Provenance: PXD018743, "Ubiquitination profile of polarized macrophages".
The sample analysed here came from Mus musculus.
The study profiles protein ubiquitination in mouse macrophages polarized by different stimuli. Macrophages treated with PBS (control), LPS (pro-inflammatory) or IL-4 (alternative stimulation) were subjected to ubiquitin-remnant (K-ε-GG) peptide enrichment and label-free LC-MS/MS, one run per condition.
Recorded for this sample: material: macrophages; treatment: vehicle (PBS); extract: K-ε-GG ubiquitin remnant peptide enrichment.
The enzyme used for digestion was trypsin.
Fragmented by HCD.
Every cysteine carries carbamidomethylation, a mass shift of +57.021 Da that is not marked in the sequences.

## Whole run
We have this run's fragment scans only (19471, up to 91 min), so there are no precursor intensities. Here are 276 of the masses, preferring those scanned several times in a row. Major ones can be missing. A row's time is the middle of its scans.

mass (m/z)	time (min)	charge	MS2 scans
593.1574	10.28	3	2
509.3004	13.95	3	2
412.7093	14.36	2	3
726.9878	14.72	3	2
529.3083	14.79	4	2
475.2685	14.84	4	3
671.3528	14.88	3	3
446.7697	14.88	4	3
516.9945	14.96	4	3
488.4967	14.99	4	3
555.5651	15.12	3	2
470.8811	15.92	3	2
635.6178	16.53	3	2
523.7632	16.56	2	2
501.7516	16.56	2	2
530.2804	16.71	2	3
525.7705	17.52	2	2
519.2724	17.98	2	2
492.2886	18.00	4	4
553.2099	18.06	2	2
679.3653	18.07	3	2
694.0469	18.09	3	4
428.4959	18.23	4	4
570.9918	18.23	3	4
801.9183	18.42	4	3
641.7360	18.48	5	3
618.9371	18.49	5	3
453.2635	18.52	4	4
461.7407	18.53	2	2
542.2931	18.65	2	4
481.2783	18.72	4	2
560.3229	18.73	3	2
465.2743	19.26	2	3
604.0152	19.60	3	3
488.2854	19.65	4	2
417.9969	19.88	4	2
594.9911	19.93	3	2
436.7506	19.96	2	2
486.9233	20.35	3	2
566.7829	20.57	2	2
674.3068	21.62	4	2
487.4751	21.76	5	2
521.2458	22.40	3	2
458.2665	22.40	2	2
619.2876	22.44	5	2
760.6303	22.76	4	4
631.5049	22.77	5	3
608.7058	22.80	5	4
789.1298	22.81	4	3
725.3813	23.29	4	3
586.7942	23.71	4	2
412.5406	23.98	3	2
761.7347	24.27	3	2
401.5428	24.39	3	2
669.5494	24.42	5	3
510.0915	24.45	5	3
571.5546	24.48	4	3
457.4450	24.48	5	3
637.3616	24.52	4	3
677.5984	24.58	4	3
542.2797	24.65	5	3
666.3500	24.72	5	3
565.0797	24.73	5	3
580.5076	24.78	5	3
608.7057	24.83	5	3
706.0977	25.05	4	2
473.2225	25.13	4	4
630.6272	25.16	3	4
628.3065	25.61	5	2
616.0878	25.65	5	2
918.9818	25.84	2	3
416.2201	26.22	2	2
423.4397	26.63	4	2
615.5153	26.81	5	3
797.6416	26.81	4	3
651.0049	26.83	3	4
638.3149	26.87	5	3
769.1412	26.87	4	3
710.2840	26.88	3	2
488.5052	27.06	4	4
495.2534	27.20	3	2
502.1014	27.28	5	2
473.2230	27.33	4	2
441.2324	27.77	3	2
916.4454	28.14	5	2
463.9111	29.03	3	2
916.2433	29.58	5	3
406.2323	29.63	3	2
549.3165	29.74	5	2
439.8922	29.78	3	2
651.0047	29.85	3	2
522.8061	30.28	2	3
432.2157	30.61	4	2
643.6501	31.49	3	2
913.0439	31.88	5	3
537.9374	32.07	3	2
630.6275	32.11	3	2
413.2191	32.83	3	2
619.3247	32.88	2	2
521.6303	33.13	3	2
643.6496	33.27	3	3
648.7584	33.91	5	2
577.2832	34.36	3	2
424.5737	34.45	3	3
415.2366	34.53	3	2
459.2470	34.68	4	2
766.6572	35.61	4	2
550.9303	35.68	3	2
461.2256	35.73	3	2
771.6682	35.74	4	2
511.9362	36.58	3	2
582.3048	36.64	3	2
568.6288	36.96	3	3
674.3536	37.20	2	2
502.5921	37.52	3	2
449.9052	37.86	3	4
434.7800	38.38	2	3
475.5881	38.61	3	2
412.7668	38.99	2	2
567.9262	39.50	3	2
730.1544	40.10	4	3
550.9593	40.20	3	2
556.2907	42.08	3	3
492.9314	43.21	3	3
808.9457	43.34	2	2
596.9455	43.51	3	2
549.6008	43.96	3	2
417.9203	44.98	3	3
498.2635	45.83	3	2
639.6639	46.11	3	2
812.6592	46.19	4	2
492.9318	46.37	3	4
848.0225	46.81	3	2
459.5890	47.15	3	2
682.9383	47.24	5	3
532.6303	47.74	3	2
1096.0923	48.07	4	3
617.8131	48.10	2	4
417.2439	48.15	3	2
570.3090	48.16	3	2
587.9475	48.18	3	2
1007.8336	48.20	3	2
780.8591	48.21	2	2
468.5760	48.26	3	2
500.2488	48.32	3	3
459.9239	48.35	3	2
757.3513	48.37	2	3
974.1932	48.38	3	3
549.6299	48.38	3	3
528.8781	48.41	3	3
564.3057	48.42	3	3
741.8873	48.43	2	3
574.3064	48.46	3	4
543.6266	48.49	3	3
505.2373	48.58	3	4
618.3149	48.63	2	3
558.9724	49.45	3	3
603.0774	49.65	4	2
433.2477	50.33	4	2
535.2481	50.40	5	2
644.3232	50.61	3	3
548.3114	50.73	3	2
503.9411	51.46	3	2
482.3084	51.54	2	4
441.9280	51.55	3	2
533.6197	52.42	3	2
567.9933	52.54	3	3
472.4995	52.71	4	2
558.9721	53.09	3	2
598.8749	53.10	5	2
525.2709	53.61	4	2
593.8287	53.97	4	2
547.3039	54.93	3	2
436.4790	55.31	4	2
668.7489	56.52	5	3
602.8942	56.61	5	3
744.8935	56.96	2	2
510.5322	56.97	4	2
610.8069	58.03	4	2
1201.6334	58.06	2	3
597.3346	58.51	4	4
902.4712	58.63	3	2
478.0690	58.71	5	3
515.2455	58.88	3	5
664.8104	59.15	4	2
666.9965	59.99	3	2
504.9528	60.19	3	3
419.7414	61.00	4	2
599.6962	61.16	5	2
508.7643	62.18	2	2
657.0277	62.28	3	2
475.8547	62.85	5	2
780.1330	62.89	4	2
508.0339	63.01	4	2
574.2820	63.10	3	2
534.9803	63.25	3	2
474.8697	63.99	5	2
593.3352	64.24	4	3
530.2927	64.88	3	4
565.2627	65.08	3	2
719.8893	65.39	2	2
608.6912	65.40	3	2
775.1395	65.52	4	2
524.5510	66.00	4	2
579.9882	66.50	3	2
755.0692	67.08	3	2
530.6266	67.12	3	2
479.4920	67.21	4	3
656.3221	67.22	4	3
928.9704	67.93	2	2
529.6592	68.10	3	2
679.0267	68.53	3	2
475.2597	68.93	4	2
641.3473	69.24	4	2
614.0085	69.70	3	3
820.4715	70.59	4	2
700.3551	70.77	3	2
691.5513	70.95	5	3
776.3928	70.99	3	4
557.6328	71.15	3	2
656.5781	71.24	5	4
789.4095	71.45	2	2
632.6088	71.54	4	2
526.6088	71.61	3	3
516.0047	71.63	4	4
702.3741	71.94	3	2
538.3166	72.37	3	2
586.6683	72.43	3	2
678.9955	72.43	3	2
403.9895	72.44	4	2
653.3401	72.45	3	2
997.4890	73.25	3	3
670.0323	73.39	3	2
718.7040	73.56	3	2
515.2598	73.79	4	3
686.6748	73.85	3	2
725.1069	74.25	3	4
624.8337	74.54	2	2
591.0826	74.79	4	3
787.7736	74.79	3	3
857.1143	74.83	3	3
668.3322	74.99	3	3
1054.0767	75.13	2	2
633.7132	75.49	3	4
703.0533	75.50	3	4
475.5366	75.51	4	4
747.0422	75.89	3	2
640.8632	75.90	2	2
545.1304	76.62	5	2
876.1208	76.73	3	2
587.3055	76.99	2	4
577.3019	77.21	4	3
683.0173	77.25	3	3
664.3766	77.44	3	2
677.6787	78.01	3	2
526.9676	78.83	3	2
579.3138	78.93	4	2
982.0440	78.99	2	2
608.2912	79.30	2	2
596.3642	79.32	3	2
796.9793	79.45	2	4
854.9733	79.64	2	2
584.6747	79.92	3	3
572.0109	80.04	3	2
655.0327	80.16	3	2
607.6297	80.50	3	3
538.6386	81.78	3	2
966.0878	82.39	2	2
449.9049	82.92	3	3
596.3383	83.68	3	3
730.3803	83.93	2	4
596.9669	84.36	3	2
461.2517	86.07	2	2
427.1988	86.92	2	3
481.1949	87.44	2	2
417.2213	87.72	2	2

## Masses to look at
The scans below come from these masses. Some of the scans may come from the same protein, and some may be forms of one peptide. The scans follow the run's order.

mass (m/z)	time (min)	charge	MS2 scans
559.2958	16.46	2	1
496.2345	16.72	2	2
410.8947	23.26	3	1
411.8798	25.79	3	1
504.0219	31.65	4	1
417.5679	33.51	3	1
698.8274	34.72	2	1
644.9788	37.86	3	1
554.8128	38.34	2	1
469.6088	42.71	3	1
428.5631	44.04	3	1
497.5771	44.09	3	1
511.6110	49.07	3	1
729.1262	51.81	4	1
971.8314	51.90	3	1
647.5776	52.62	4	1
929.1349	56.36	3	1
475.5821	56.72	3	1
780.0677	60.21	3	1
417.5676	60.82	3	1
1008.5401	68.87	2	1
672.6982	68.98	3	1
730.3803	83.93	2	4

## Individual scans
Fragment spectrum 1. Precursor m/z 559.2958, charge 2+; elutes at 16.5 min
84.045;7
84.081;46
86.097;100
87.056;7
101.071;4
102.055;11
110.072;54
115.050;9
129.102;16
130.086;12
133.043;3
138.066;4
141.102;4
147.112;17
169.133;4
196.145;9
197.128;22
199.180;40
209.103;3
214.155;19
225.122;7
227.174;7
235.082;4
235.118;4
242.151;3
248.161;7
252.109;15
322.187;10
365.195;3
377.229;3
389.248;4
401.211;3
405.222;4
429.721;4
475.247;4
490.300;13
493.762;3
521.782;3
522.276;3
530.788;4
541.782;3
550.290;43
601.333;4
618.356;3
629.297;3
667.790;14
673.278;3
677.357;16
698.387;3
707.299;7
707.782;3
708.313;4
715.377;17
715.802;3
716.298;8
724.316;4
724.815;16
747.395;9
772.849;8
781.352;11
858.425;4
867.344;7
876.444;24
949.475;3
Interpreted peaks: [(84.05, "imm E-H2O"), (84.08, "imm K-NH3"), (86.10, "imm L/I"), (101.07, "a1"), (102.06, "imm E"), (129.10, "y1-H2O"), (130.09, "y1-NH3"), (147.11, "y1"), (214.16, "a2"), (225.12, "b2-NH3"), (242.15, "b2"), (365.20, "y5-H2O(2+)"), (389.25, "y2"), (429.72, "y6-H2O(2+)"), (490.30, "y3"), (550.29, "precursor-H2O(2+)"), (601.33, "y4-NH3"), (618.36, "y4"), (747.40, "y5"), (858.43, "y6-H2O"), (876.44, "y6")]
Match: QIEEQTK[GG]K
Match confidence: confident
From: Moesin (Msn, P26041)

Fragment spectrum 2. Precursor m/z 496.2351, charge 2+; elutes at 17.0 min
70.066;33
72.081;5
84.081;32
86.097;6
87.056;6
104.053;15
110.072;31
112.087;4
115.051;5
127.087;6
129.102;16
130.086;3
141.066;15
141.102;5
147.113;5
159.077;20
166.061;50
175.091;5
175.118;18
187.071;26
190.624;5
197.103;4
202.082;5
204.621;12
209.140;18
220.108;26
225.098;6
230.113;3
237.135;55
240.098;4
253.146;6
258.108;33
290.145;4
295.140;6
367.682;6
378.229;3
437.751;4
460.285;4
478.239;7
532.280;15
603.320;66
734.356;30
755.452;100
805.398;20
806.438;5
Interpreted peaks: [(104.05, "imm M"), (112.09, "imm R-NH3"), (159.08, "a2"), (175.12, "y1"), (187.07, "b2"), (230.11, "a3"), (240.10, "b3-H2O"), (258.11, "b3"), (290.15, "y2"), (367.68, "y5(2+)"), (532.28, "y3"), (603.32, "y4"), (734.36, "y5"), (805.40, "y6")]
Match: ADAMAK[GG]DR
Match confidence: confident
From: Moesin (Msn, P26041)

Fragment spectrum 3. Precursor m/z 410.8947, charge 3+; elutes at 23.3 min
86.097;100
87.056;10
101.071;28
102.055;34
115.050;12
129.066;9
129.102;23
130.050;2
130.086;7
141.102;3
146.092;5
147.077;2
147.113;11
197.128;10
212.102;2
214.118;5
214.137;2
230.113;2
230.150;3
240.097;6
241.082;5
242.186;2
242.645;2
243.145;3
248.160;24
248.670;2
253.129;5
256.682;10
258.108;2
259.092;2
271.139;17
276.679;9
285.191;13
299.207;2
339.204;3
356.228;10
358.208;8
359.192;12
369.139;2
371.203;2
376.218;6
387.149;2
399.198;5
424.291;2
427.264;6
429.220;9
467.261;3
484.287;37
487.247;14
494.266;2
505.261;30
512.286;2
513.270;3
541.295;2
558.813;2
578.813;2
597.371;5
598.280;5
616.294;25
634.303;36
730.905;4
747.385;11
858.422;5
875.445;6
Interpreted peaks: [(86.10, "imm L/I"), (101.07, "imm Q"), (102.06, "imm E"), (129.10, "y1-H2O"), (130.09, "y1-NH3"), (147.11, "y1"), (212.10, "internal QT-H2O"), (230.11, "internal QT"), (230.15, "y2-H2O"), (240.10, "internal EQ-H2O"), (241.08, "internal EE-H2O"), (242.65, "b3(2+)"), (248.16, "y2"), (258.11, "internal EQ"), (259.09, "internal EE"), (339.20, "b2-NH3"), (356.23, "b2"), (358.21, "y3-H2O"), (359.19, "y3-NH3"), (369.14, "internal EEQ-H2O"), (371.20, "internal K[GG]Q"), (376.22, "y3"), (387.15, "internal EEQ"), (429.22, "y7-H2O(2+)"), (467.26, "b3-NH3"), (484.29, "b3"), (487.25, "y4-H2O"), (505.26, "y4"), (597.37, "b4"), (616.29, "y5-H2O"), (634.30, "y5"), (747.39, "y6"), (858.42, "y7-NH3"), (875.45, "y7")]
Match: LK[GG]QIEEQTK
Match confidence: confident
From: Moesin (Msn, P26041)

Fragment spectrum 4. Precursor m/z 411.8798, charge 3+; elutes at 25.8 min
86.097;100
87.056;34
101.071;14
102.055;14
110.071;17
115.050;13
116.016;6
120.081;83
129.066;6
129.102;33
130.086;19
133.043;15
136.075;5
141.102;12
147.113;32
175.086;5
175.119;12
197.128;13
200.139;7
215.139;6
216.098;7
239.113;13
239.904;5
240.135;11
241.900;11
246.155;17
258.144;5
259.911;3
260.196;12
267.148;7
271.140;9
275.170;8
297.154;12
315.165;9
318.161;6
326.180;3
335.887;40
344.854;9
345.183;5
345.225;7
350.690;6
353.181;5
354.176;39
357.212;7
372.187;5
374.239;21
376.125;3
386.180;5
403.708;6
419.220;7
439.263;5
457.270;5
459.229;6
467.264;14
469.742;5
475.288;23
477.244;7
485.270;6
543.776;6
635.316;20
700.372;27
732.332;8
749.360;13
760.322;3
Interpreted peaks: [(86.10, "imm L/I"), (87.06, "imm N"), (102.06, "a1"), (129.10, "y1-H2O"), (130.09, "y1-NH3"), (133.04, "imm C(cam)"), (147.11, "y1"), (260.20, "y2"), (318.16, "y5(2+)"), (354.18, "b2-H2O"), (357.21, "y3-NH3"), (372.19, "b2"), (374.24, "y3"), (376.13, "internal NCT"), (467.26, "b3-H2O"), (475.29, "y4"), (485.27, "b3"), (635.32, "y5"), (732.33, "y6-NH3"), (749.36, "y6")]
Match: EK[GG]INCTNLK
Match confidence: confident
From: Schlafen family member 5 (Slfn5, Q8CBA2)

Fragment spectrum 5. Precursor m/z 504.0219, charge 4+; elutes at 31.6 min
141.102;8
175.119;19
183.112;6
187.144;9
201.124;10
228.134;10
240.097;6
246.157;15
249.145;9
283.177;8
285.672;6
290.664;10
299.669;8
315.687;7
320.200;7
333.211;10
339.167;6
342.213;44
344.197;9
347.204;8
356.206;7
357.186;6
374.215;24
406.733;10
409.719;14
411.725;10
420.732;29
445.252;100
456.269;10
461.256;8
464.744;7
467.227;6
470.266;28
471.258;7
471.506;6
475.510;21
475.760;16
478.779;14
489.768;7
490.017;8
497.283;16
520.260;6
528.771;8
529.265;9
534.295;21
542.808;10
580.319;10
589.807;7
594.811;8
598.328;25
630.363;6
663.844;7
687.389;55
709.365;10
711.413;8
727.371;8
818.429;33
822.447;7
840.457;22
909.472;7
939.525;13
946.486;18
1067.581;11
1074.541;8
Interpreted peaks: [(175.12, "y1"), (228.13, "internal VQ"), (246.16, "y2"), (249.15, "b4(2+)"), (290.66, "b5-H2O(2+)"), (299.67, "b5(2+)"), (344.20, "y5(2+)"), (347.20, "b6-H2O(2+)"), (356.21, "y3-H2O"), (357.19, "y3-NH3"), (374.22, "y3"), (409.72, "y6(2+)"), (411.73, "b7-H2O(2+)"), (420.73, "b7(2+)"), (445.25, "y4"), (461.26, "b8-H2O(2+)"), (470.27, "b8(2+)"), (497.28, "b4"), (529.27, "y8-NH3(2+)"), (534.30, "b9(2+)"), (580.32, "b5-H2O"), (589.81, "b10-NH3(2+)"), (598.33, "b5"), (663.84, "b11(2+)"), (687.39, "y5"), (711.41, "b6"), (818.43, "y6"), (822.45, "b7-H2O"), (840.46, "b7"), (939.53, "b8"), (946.49, "y7"), (1067.58, "b9"), (1074.54, "y8")]
Match: RKPDTIEVQQMK[GG]AQAR
Match confidence: confident
From: Moesin (Msn, P26041) (or a close relative)

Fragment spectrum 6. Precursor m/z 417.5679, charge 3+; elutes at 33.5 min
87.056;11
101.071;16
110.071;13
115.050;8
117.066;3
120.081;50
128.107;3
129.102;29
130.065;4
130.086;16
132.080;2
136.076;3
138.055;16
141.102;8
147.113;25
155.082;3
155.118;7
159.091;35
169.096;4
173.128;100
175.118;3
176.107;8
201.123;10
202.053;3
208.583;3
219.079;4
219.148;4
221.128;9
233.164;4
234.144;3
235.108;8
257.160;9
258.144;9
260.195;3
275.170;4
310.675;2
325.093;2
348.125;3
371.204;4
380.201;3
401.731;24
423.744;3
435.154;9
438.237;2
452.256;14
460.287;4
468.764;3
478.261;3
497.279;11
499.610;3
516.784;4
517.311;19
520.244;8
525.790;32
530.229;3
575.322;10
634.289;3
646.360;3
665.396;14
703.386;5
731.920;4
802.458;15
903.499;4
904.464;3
Interpreted peaks: [(110.07, "imm H"), (120.08, "imm F"), (129.10, "y1-H2O"), (130.09, "y1-NH3"), (136.08, "imm Y"), (147.11, "y1"), (173.13, "a2"), (201.12, "b2"), (260.20, "y2"), (380.20, "internal HK[GG]"), (401.73, "y5(2+)"), (452.26, "y6(2+)"), (516.78, "y7-H2O(2+)"), (525.79, "y7(2+)"), (575.32, "y8(2+)"), (665.40, "y4"), (802.46, "y5"), (903.50, "y6")]
Match: TVFTHK[GG]YLK
Match confidence: confident
From: Schlafen family member 5 (Slfn5, Q8CBA2)

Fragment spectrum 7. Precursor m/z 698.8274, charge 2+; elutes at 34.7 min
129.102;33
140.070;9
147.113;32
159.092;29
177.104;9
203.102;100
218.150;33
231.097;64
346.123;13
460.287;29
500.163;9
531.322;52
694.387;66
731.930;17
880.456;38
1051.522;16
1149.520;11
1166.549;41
Interpreted peaks: [(129.10, "y1-H2O"), (147.11, "y1"), (159.09, "imm W"), (203.10, "a2"), (218.15, "y2"), (231.10, "b2"), (346.12, "b3"), (460.29, "y3"), (500.16, "b5-NH3"), (531.32, "y4"), (694.39, "y5"), (880.46, "y6"), (1051.52, "y8"), (1149.52, "y9-NH3"), (1166.55, "y9")]
Match: TEDGNWYAK[GG]AK
Match confidence: confident
From: Schlafen family member 5 (Slfn5, Q8CBA2)

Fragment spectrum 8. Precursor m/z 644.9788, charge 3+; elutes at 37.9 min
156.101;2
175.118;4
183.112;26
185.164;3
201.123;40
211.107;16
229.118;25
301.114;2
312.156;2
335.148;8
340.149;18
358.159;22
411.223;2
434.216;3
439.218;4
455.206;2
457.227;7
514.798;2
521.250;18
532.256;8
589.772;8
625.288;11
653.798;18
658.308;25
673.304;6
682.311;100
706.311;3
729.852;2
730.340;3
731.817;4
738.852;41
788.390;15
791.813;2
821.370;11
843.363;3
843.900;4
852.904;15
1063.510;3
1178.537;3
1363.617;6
Interpreted peaks: [(175.12, "y1"), (201.12, "a2"), (211.11, "b2-H2O"), (229.12, "b2"), (301.11, "internal GGAD"), (335.15, "y2"), (340.15, "b3-H2O"), (358.16, "b3"), (434.22, "y3"), (439.22, "b4-H2O"), (457.23, "b4"), (521.25, "y4"), (532.26, "y7(2+)"), (589.77, "y8(2+)"), (625.29, "y9(2+)"), (653.80, "y10(2+)"), (658.31, "y5"), (673.30, "y11-H2O(2+)"), (682.31, "y11(2+)"), (729.85, "y12-H2O(2+)"), (730.34, "y12-NH3(2+)"), (738.85, "y12(2+)"), (788.39, "y13(2+)"), (821.37, "y6"), (843.90, "y14-H2O(2+)"), (852.90, "y14(2+)"), (1063.51, "y7"), (1178.54, "y8"), (1363.62, "y11")]
Match: EVEVIGGADK[GG]YHSVCR
Match confidence: confident
From: Thymidine kinase, cytosolic (Tk1, P04184)

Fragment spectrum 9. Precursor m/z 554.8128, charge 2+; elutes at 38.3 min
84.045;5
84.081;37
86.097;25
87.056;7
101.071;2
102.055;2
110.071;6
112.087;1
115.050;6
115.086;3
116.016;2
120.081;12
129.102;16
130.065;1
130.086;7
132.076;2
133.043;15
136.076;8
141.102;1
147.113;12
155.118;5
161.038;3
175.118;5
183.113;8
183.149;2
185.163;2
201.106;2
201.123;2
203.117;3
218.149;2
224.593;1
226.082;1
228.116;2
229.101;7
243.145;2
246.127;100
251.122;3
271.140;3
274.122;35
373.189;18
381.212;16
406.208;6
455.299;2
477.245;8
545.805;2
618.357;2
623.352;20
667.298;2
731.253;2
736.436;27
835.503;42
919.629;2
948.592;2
Interpreted peaks: [(84.08, "imm K-NH3"), (86.10, "imm L/I"), (129.10, "y1-H2O"), (130.09, "y1-NH3"), (133.04, "a1"), (136.08, "imm Y"), (147.11, "y1"), (201.12, "y2-NH3"), (218.15, "y2"), (246.13, "a2"), (274.12, "b2"), (373.19, "b3"), (381.21, "y3"), (406.21, "internal K[GG]Y"), (455.30, "internal VIK[GG]"), (477.25, "internal K[GG]YA"), (545.81, "precursor-H2O(2+)"), (618.36, "internal VIK[GG]Y"), (623.35, "y4"), (736.44, "y5"), (835.50, "y6"), (948.59, "y7")]
Match: CLVIK[GG]YAK
Match confidence: confident
From: Thymidine kinase, cytosolic (Tk1, P04184)

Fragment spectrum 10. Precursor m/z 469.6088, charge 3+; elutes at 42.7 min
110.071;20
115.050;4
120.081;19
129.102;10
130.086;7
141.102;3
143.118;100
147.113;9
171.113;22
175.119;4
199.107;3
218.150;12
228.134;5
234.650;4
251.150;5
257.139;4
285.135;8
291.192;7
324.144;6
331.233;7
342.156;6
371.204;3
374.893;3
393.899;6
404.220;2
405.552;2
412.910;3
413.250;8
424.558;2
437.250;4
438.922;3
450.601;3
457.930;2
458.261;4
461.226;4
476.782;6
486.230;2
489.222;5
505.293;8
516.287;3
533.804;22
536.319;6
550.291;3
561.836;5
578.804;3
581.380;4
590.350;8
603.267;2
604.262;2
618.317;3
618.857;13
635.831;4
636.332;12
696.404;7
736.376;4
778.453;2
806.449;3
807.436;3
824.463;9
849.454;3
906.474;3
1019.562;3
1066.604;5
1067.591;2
Interpreted peaks: [(110.07, "imm H"), (129.10, "y1-H2O"), (130.09, "y1-NH3"), (143.12, "a2"), (147.11, "y1"), (171.11, "b2"), (218.15, "y2"), (228.13, "b3"), (234.65, "y4(2+)"), (251.15, "internal IH"), (291.19, "y5(2+)"), (331.23, "y3"), (371.20, "internal K[GG]Q"), (393.90, "y9(3+)"), (404.22, "y7-NH3(2+)"), (412.91, "y10(3+)"), (413.25, "internal GIK[GG]"), (450.60, "y11(3+)"), (486.23, "internal K[GG]QD"), (533.80, "y8(2+)"), (581.38, "y5"), (590.35, "y9(2+)"), (618.86, "y10(2+)"), (696.40, "y6"), (806.45, "y7-H2O"), (807.44, "y7-NH3"), (824.46, "y7"), (1066.60, "y8")]
Match: GLGIK[GG]QDIHLAK
Match confidence: confident
From: Protein sel-1 homolog 1 (Sel1l, Q9Z2G6)

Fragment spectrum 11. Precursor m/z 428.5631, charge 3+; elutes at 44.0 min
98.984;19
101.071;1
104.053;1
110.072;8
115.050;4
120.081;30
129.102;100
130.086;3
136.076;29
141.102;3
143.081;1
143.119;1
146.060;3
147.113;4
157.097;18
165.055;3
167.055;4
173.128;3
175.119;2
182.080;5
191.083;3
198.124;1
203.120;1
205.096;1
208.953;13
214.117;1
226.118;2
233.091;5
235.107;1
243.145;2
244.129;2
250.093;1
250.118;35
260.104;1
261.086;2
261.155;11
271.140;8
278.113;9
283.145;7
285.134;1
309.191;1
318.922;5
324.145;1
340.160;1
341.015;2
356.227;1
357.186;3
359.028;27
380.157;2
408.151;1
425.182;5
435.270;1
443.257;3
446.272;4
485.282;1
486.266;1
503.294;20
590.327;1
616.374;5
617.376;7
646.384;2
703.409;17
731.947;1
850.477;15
Interpreted peaks: [(120.08, "imm F"), (129.10, "a2"), (130.09, "y1-NH3"), (136.08, "imm Y"), (147.11, "y1"), (157.10, "b2"), (214.12, "internal VN"), (235.11, "internal FS"), (243.15, "a3"), (244.13, "y2-NH3"), (250.12, "internal NY-CO"), (261.16, "y2"), (271.14, "b3"), (278.11, "internal NY"), (356.23, "internal IK[GG]"), (357.19, "internal K[GG]N"), (425.18, "internal NYF"), (485.28, "y3-H2O"), (486.27, "y3-NH3"), (503.29, "y3"), (590.33, "internal FSIK[GG]"), (616.37, "y4"), (703.41, "y5"), (850.48, "y6")]
Match: GVNYFSIK[GG]NK
Match confidence: confident
From: Moesin (Msn, P26041)

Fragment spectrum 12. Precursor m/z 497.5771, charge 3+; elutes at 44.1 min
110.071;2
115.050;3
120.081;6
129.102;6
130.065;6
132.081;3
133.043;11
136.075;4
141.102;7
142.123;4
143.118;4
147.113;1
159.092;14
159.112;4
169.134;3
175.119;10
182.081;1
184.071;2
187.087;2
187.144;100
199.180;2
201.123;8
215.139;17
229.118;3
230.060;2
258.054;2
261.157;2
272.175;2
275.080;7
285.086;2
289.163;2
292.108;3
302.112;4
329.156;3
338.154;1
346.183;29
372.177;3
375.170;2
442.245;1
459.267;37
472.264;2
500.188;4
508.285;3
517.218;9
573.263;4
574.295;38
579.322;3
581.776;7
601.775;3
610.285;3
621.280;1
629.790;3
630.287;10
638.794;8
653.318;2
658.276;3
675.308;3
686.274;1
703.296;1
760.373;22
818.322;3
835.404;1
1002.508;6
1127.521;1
Interpreted peaks: [(133.04, "imm C(cam)"), (159.09, "imm W"), (175.12, "y1"), (187.14, "a2"), (201.12, "internal DL-CO"), (215.14, "b2"), (229.12, "internal DL"), (275.08, "internal CN"), (289.16, "y2"), (302.11, "internal WD"), (329.16, "y3-NH3"), (346.18, "y3"), (372.18, "y6-NH3(2+)"), (375.17, "b3"), (442.25, "y4-NH3"), (459.27, "y4"), (517.22, "internal CNK[GG]"), (574.30, "y5"), (629.79, "y9-H2O(2+)"), (630.29, "y9-NH3(2+)"), (638.79, "y9(2+)"), (703.30, "internal CNK[GG]W"), (760.37, "y6"), (1002.51, "y7"), (1127.52, "b8-H2O")]
Match: TICNK[GG]WDLGNR
Match confidence: confident
From: Schlafen family member 5 (Slfn5, Q8CBA2)

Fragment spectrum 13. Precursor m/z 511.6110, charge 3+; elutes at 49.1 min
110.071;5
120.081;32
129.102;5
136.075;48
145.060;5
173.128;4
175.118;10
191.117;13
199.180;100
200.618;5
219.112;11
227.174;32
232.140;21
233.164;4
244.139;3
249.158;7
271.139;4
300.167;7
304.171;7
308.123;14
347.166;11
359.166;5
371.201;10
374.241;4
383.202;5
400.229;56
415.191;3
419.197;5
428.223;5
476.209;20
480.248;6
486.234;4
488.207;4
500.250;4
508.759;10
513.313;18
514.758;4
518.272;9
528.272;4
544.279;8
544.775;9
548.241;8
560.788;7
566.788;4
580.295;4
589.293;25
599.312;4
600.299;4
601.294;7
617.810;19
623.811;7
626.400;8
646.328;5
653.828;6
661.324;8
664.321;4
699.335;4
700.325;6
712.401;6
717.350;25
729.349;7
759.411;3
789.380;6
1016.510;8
Interpreted peaks: [(136.08, "imm Y"), (145.06, "b2"), (175.12, "y1"), (200.62, "y3(2+)"), (308.12, "b3"), (383.20, "y3-NH3"), (400.23, "y3"), (415.19, "internal GDK[GG]"), (513.31, "y4"), (528.27, "internal GDK[GG]L"), (626.40, "y5")]
Match: SGYLAGDK[GG]LLPQR at M+1
Match confidence: confident
From: Moesin (Msn, P26041)

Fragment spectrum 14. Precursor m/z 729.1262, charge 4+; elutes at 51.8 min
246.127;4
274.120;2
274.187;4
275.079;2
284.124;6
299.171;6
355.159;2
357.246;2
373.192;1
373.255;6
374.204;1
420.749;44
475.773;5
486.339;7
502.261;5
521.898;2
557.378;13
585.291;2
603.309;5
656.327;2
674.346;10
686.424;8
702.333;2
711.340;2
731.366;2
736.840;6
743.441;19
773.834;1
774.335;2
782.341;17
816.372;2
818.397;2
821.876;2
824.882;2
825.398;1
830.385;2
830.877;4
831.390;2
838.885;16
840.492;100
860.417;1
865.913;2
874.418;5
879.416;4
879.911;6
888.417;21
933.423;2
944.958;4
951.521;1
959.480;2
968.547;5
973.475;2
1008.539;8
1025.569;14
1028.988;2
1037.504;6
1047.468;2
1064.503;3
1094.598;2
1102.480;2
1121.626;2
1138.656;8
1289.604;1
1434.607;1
Interpreted peaks: [(246.13, "internal CL-CO"), (274.12, "internal CL"), (274.19, "y2"), (275.08, "internal NC"), (284.12, "internal PGE"), (299.17, "internal LGQ"), (355.16, "internal PGEA"), (373.19, "internal CLV"), (373.26, "y3"), (374.20, "b4"), (420.75, "y8(2+)"), (475.77, "y9-H2O(2+)"), (486.34, "y4"), (502.26, "b5"), (521.90, "b14(3+)"), (557.38, "y5"), (585.29, "b6-H2O"), (603.31, "b6"), (656.33, "b7-H2O"), (674.35, "b7"), (686.42, "y6"), (702.33, "b13(2+)"), (731.37, "b8"), (743.44, "y7"), (773.83, "b14-NH3(2+)"), (774.34, "b14-NH3(2+) 13C"), (782.34, "b14(2+)"), (818.40, "b9"), (838.89, "b15(2+)"), (840.49, "y8"), (879.42, "b16-H2O(2+)"), (879.91, "b16-NH3(2+)"), (888.42, "b16(2+)"), (933.42, "b10"), (944.96, "b17(2+)"), (951.52, "y9-NH3"), (968.55, "y9"), (973.48, "b18(2+)"), (1008.54, "y10-NH3"), (1025.57, "y10"), (1028.99, "b19-NH3(2+)"), (1037.50, "b19(2+)"), (1047.47, "b11"), (1121.63, "y11-NH3"), (1138.66, "y11"), (1289.60, "b12")]
Match: KSSAQTAGSDNK[GG]NCLVLGQPGEALVVR
Match confidence: confident
From: Thymidine kinase, cytosolic (Tk1, P04184)

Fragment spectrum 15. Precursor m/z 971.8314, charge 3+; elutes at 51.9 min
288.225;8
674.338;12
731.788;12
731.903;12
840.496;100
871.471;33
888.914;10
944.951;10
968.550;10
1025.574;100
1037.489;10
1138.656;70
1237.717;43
Same neutral mass as scan 14, in a different charge state and at about the same time. Shared peaks include that scan's b7, b17(2+), b19(2+), y8, y9, y10 and y11.
Interpreted peaks: [(674.34, "b7"), (840.50, "y8"), (944.95, "b17(2+)"), (968.55, "y9"), (1025.57, "y10"), (1037.49, "b19(2+)"), (1138.66, "y11"), (1237.72, "y12")]
Match: KSSAQTAGSDNK[GG]NCLVLGQPGEALVVR
Match confidence: possible
Close rivals: K[GG]SSAQTAGSDNKNCLVLGQPGEALVVR (unlikely)
From: Thymidine kinase, cytosolic (Tk1, P04184), if the peptide is right

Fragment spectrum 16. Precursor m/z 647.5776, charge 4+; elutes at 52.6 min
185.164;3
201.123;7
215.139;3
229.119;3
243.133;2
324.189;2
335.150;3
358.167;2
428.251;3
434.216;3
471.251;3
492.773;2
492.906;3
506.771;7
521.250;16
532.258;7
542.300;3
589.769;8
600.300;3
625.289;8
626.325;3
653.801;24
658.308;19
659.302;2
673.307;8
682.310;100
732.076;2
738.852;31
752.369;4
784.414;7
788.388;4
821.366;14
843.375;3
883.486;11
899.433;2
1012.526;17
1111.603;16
Against scan 8, the neutral mass is about 654.37 Da heavier. Shared peaks include that scan's y6, y7(2+), y8(2+), y9(2+), y10(2+), y11(2+), y12(2+) and y13(2+). Shifted by that mass: that scan's b2 to 883.49 (b7 here), b3 to 1012.53 (b8 here), b4 to 1111.60 (b9 here).
Interpreted peaks: [(201.12, "internal EV-CO"), (215.14, "internal LE-CO"), (229.12, "internal EV"), (243.13, "internal LE"), (335.15, "y2"), (434.22, "y3"), (492.91, "y12(3+)"), (506.77, "b8(2+)"), (521.25, "y4"), (532.26, "y7(2+)"), (589.77, "y8(2+)"), (600.30, "internal EK[GG]EV"), (625.29, "y9(2+)"), (653.80, "y10(2+)"), (658.31, "y5"), (673.31, "y11-H2O(2+)"), (682.31, "y11(2+)"), (738.85, "y12(2+)"), (784.41, "b6"), (788.39, "y13(2+)"), (821.37, "y6"), (883.49, "b7"), (1012.53, "b8"), (1111.60, "b9")]
Match: LGLEK[GG]EVEVIGGADK[GG]YHSVCR
Match confidence: possible
From: Thymidine kinase, cytosolic (Tk1, P04184), if the peptide is right

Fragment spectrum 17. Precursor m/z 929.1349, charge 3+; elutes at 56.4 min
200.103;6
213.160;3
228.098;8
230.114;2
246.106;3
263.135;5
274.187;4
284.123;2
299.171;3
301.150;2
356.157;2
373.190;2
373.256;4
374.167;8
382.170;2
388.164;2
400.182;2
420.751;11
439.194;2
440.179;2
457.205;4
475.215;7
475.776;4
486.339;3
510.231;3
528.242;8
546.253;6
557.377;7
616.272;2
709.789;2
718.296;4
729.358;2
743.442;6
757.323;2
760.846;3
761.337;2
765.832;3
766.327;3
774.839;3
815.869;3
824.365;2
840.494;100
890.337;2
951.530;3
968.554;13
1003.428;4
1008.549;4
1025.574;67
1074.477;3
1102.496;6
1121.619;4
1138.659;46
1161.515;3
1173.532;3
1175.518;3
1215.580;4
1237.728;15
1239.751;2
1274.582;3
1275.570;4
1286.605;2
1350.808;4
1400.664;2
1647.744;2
Compared with scan 14, the neutral mass is about 128.09 Da lighter. Shared peaks include scan 14's y4, y5, y7, y8, y8(2+), y9, y10 and y11. Shifted by that mass: that scan's b4 to 246.11 (b3 here), b5 to 374.17 (b4 here), b6 to 475.22 (b5 here), b7 to 546.25 (b6 here), b12 to 1161.52 (b11 here).
Interpreted peaks: [(200.10, "internal AQ"), (213.16, "internal LV"), (228.10, "b3-H2O"), (230.11, "internal QT"), (246.11, "b3"), (274.19, "y2"), (284.12, "internal PGE"), (299.17, "internal LGQ"), (301.15, "internal AQT"), (356.16, "b4-H2O"), (373.19, "internal CLV"), (373.26, "y3"), (374.17, "b4"), (388.16, "internal NCL"), (420.75, "y8(2+)"), (457.21, "b5-H2O"), (475.22, "b5"), (475.78, "y9-H2O(2+)"), (486.34, "y4"), (528.24, "b6-H2O"), (546.25, "b6"), (557.38, "y5"), (709.79, "b13-NH3(2+)"), (718.30, "b13(2+)"), (743.44, "y7"), (765.83, "b14-H2O(2+)"), (766.33, "b14-NH3(2+)"), (774.84, "b14(2+)"), (840.49, "y8"), (951.53, "y9-NH3"), (968.55, "y9"), (1008.55, "y10-NH3"), (1025.57, "y10"), (1138.66, "y11"), (1161.52, "b11"), (1237.73, "y12"), (1350.81, "y13"), (1647.74, "b15")]
Match: SSAQTAGSDNK[GG]NCLVLGQPGEALVVR
Match confidence: confident
From: Thymidine kinase, cytosolic (Tk1, P04184)

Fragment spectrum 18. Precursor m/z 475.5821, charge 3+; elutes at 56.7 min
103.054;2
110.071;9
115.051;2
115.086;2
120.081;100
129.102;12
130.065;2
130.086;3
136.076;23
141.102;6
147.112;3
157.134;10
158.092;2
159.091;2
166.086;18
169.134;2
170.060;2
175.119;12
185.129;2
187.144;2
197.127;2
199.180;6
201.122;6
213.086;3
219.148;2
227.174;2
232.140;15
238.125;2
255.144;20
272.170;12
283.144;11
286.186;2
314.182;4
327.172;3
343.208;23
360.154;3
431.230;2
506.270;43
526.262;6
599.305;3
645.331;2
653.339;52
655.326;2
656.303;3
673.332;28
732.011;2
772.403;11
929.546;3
Interpreted peaks: [(120.08, "imm F"), (136.08, "imm Y"), (158.09, "y1-NH3"), (175.12, "y1"), (213.09, "internal PD"), (255.14, "y2-NH3"), (272.17, "y2"), (286.19, "a2"), (314.18, "b2"), (327.17, "y5(2+)"), (343.21, "y3"), (360.15, "internal PDF"), (506.27, "y4"), (526.26, "b4"), (645.33, "a5"), (653.34, "y5"), (655.33, "b5-H2O"), (656.30, "b5-NH3"), (673.33, "b5"), (772.40, "b6")]
Match: K[GG]APDFVFYAPR
Match confidence: confident
From: Moesin (Msn, P26041) (or a close relative)

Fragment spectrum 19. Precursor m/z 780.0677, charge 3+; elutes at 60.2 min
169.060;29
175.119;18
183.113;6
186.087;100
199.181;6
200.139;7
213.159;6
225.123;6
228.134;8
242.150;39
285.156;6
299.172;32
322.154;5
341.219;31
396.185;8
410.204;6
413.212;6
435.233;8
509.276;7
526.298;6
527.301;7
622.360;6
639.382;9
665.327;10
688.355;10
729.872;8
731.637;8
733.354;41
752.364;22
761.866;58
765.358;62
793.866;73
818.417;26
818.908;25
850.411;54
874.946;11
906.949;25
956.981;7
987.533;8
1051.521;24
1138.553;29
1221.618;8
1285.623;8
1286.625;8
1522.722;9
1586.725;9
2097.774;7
Interpreted peaks: [(169.06, "b2-NH3"), (175.12, "y1"), (186.09, "b2"), (200.14, "internal QV-CO"), (213.16, "internal VI"), (228.13, "internal QV"), (242.15, "internal QI"), (299.17, "b3"), (322.15, "y2"), (341.22, "internal IQV"), (410.20, "b4-NH3"), (509.28, "b5-NH3"), (526.30, "b5"), (622.36, "b6-NH3"), (639.38, "b6"), (665.33, "y5"), (733.35, "y12-CH4SO(2+)"), (752.36, "y6"), (761.87, "y13-CH4SO(2+)"), (765.36, "y12(2+)"), (793.87, "y13(2+)"), (818.42, "y14-CH4SO(2+)"), (850.41, "y14(2+)"), (906.95, "y15(2+)"), (1051.52, "y8"), (1138.55, "y9"), (1221.62, "y10-CH4SO"), (1285.62, "y10"), (1286.63, "y10 13C"), (1522.72, "y13-CH4SO"), (1586.73, "y13")]
Match: GQIQVILGPM[Oxidation]FSGK[GG]STELM[Oxidation]R
Match confidence: confident
From: Thymidine kinase, cytosolic (Tk1, P04184)

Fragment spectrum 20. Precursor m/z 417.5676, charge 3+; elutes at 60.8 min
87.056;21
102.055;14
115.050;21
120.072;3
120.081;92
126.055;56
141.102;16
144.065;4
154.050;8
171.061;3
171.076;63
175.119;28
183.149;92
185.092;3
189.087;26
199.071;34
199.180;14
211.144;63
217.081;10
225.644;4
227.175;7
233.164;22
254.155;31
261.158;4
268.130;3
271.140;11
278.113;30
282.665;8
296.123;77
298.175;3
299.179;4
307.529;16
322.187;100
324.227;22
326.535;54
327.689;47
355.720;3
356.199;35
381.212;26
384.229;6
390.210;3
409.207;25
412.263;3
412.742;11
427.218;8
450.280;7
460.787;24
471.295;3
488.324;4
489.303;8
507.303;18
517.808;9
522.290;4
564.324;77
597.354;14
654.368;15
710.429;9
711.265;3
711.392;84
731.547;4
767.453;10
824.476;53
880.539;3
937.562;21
Interpreted peaks: [(102.06, "a1"), (120.08, "imm F"), (175.12, "y1"), (183.15, "internal PL-CO"), (185.09, "internal SP"), (189.09, "a2"), (199.07, "b2-H2O"), (199.18, "internal LL-CO"), (211.14, "internal PL"), (217.08, "b2"), (227.18, "internal LL"), (233.16, "internal LF-CO"), (261.16, "internal LF"), (282.67, "y3(2+)"), (296.12, "b3-H2O"), (298.18, "internal SPL"), (322.19, "y2"), (324.23, "internal PLL"), (356.20, "y4(2+)"), (390.21, "internal FK[GG]"), (409.21, "b4-H2O"), (412.74, "y5(2+)"), (427.22, "b4"), (471.30, "internal PLLF"), (517.81, "y7(2+)"), (522.29, "b5-H2O"), (564.32, "y3"), (711.39, "y4"), (824.48, "y5"), (937.56, "y6")]
Match: ESPLLFK[GG]FR
Match confidence: confident
From: Moesin (Msn, P26041)

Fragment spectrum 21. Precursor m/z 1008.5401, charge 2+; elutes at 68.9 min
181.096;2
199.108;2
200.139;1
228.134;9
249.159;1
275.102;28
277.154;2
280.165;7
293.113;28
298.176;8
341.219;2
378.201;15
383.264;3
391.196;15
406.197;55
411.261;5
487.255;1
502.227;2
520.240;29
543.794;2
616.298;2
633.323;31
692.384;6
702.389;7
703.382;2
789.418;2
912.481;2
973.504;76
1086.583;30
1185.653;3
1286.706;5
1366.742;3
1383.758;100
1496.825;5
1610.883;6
Interpreted peaks: [(181.10, "internal PT-H2O"), (199.11, "internal PT"), (200.14, "internal IN-CO"), (228.13, "internal IN"), (249.16, "internal YI-CO"), (275.10, "b2-H2O"), (277.15, "internal YI"), (280.17, "internal PTV-H2O"), (293.11, "b2"), (298.18, "internal PTV"), (341.22, "internal INL"), (378.20, "a3"), (391.20, "internal YIN"), (406.20, "b3"), (411.26, "internal LPTV"), (487.26, "y8(2+)"), (502.23, "b4-H2O"), (520.24, "b4"), (543.79, "y9(2+)"), (616.30, "b5-NH3"), (633.32, "b5"), (692.38, "y12(2+)"), (702.39, "y5"), (789.42, "y6"), (912.48, "b8-H2O"), (973.50, "y8"), (1086.58, "y9"), (1185.65, "y10"), (1286.71, "y11"), (1366.74, "y12-NH3"), (1383.76, "y12"), (1610.88, "y14")]
Match: [Acetyl]-SYINLPTVLPSSPSK[GG]TR
Match confidence: confident
From: Thymidine kinase, cytosolic (Tk1, P04184)

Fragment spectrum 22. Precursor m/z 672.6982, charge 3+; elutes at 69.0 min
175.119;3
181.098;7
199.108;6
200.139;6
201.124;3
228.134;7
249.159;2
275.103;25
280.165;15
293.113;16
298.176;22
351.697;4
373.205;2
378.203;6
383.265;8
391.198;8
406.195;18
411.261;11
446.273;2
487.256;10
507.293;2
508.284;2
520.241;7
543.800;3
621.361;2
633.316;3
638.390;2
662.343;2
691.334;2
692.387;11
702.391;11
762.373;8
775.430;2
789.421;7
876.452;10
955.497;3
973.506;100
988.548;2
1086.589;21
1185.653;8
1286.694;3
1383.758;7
Same neutral mass as scan 21, in a different charge state and at about the same time. Recurring here: that scan's y8, y8(2+), y9, y9(2+), y10, y11, y12 and y12(2+).
Interpreted peaks: [(175.12, "y1"), (181.10, "internal PT-H2O"), (199.11, "internal PT"), (200.14, "internal IN-CO"), (201.12, "internal TV"), (228.13, "internal IN"), (275.10, "b2-H2O"), (280.17, "internal PTV-H2O"), (293.11, "b2"), (298.18, "internal PTV"), (351.70, "y5(2+)"), (378.20, "a3"), (391.20, "internal YIN"), (406.20, "b3"), (411.26, "internal LPTV"), (487.26, "y8(2+)"), (520.24, "b4"), (543.80, "y9(2+)"), (633.32, "b5"), (692.39, "y12(2+)"), (702.39, "y5"), (789.42, "y6"), (876.45, "y7"), (955.50, "y8-H2O"), (973.51, "y8"), (1086.59, "y9"), (1185.65, "y10"), (1286.69, "y11"), (1383.76, "y12")]
Match: [Acetyl]-SYINLPTVLPSSPSK[GG]TR
Match confidence: confident
From: Thymidine kinase, cytosolic (Tk1, P04184)

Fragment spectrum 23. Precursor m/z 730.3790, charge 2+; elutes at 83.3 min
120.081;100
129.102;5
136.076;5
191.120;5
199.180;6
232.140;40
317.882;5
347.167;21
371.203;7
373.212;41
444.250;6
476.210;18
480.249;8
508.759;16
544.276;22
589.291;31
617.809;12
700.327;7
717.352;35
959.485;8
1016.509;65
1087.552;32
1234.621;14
Interpreted peaks: [(232.14, "y2"), (347.17, "y3"), (700.33, "y7-NH3"), (717.35, "y7")]
Match: DSVELKALAADDGR
Match confidence: unlikely

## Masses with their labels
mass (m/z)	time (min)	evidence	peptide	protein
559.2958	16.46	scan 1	QIEEQTK[GG]K	Msn
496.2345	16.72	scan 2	ADAMAK[GG]DR	Msn
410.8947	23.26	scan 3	LK[GG]QIEEQTK	Msn
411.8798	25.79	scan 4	EK[GG]INCTNLK	Slfn5
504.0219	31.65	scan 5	RKPDTIEVQQMK[GG]AQAR	Msn (or a close relative)
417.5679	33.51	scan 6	TVFTHK[GG]YLK	Slfn5
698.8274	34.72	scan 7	TEDGNWYAK[GG]AK	Slfn5
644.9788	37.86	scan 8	EVEVIGGADK[GG]YHSVCR	Tk1
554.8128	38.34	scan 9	CLVIK[GG]YAK	Tk1
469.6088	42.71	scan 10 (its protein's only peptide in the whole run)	GLGIK[GG]QDIHLAK	Sel1l (rests on one peptide)
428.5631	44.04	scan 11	GVNYFSIK[GG]NK	Msn
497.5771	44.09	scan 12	TICNK[GG]WDLGNR	Slfn5
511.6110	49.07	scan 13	SGYLAGDK[GG]LLPQR at M+1	Msn
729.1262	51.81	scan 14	KSSAQTAGSDNK[GG]NCLVLGQPGEALVVR	Tk1
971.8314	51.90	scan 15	KSSAQTAGSDNK[GG]NCLVLGQPGEALVVR (uncertain)	Tk1, if the peptide is right
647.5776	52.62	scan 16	LGLEK[GG]EVEVIGGADK[GG]YHSVCR (uncertain)	Tk1, if the peptide is right
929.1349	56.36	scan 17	SSAQTAGSDNK[GG]NCLVLGQPGEALVVR	Tk1
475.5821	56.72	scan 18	K[GG]APDFVFYAPR	Msn (or a close relative)
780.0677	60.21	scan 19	GQIQVILGPM[Oxidation]FSGK[GG]STELM[Oxidation]R	Tk1
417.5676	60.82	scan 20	ESPLLFK[GG]FR	Msn
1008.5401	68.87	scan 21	[Acetyl]-SYINLPTVLPSSPSK[GG]TR	Tk1
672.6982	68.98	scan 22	[Acetyl]-SYINLPTVLPSSPSK[GG]TR	Tk1
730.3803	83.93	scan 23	DSVELKALAADDGR (only a guess)	-

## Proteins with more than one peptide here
- Scans 1, 2, 3, 5, 11, 13, 18 and 20: 8 peptides of Moesin (Msn, P26041). These scans cover residues 73-81, 144-156, 202-211, 263-273, 295-310, 351-360 and 496-503 of its 577 residues. 2 of the peptides could also come from a close relative.
- Scans 4, 6, 7 and 12: 4 peptides of Schlafen family member 5 (Slfn5, Q8CBA2). These scans cover residues 240-248, 356-364, 450-460 and 650-660 of its 884 residues.
- Scans 8, 9, 14, 17, 19, 21 and 22: 6 peptides of Thymidine kinase, cytosolic (Tk1, P04184). These scans cover residues 2-38, 50-57, 171-186 and 192-218 of its 233 residues. Scans 15 and 16 may belong here too.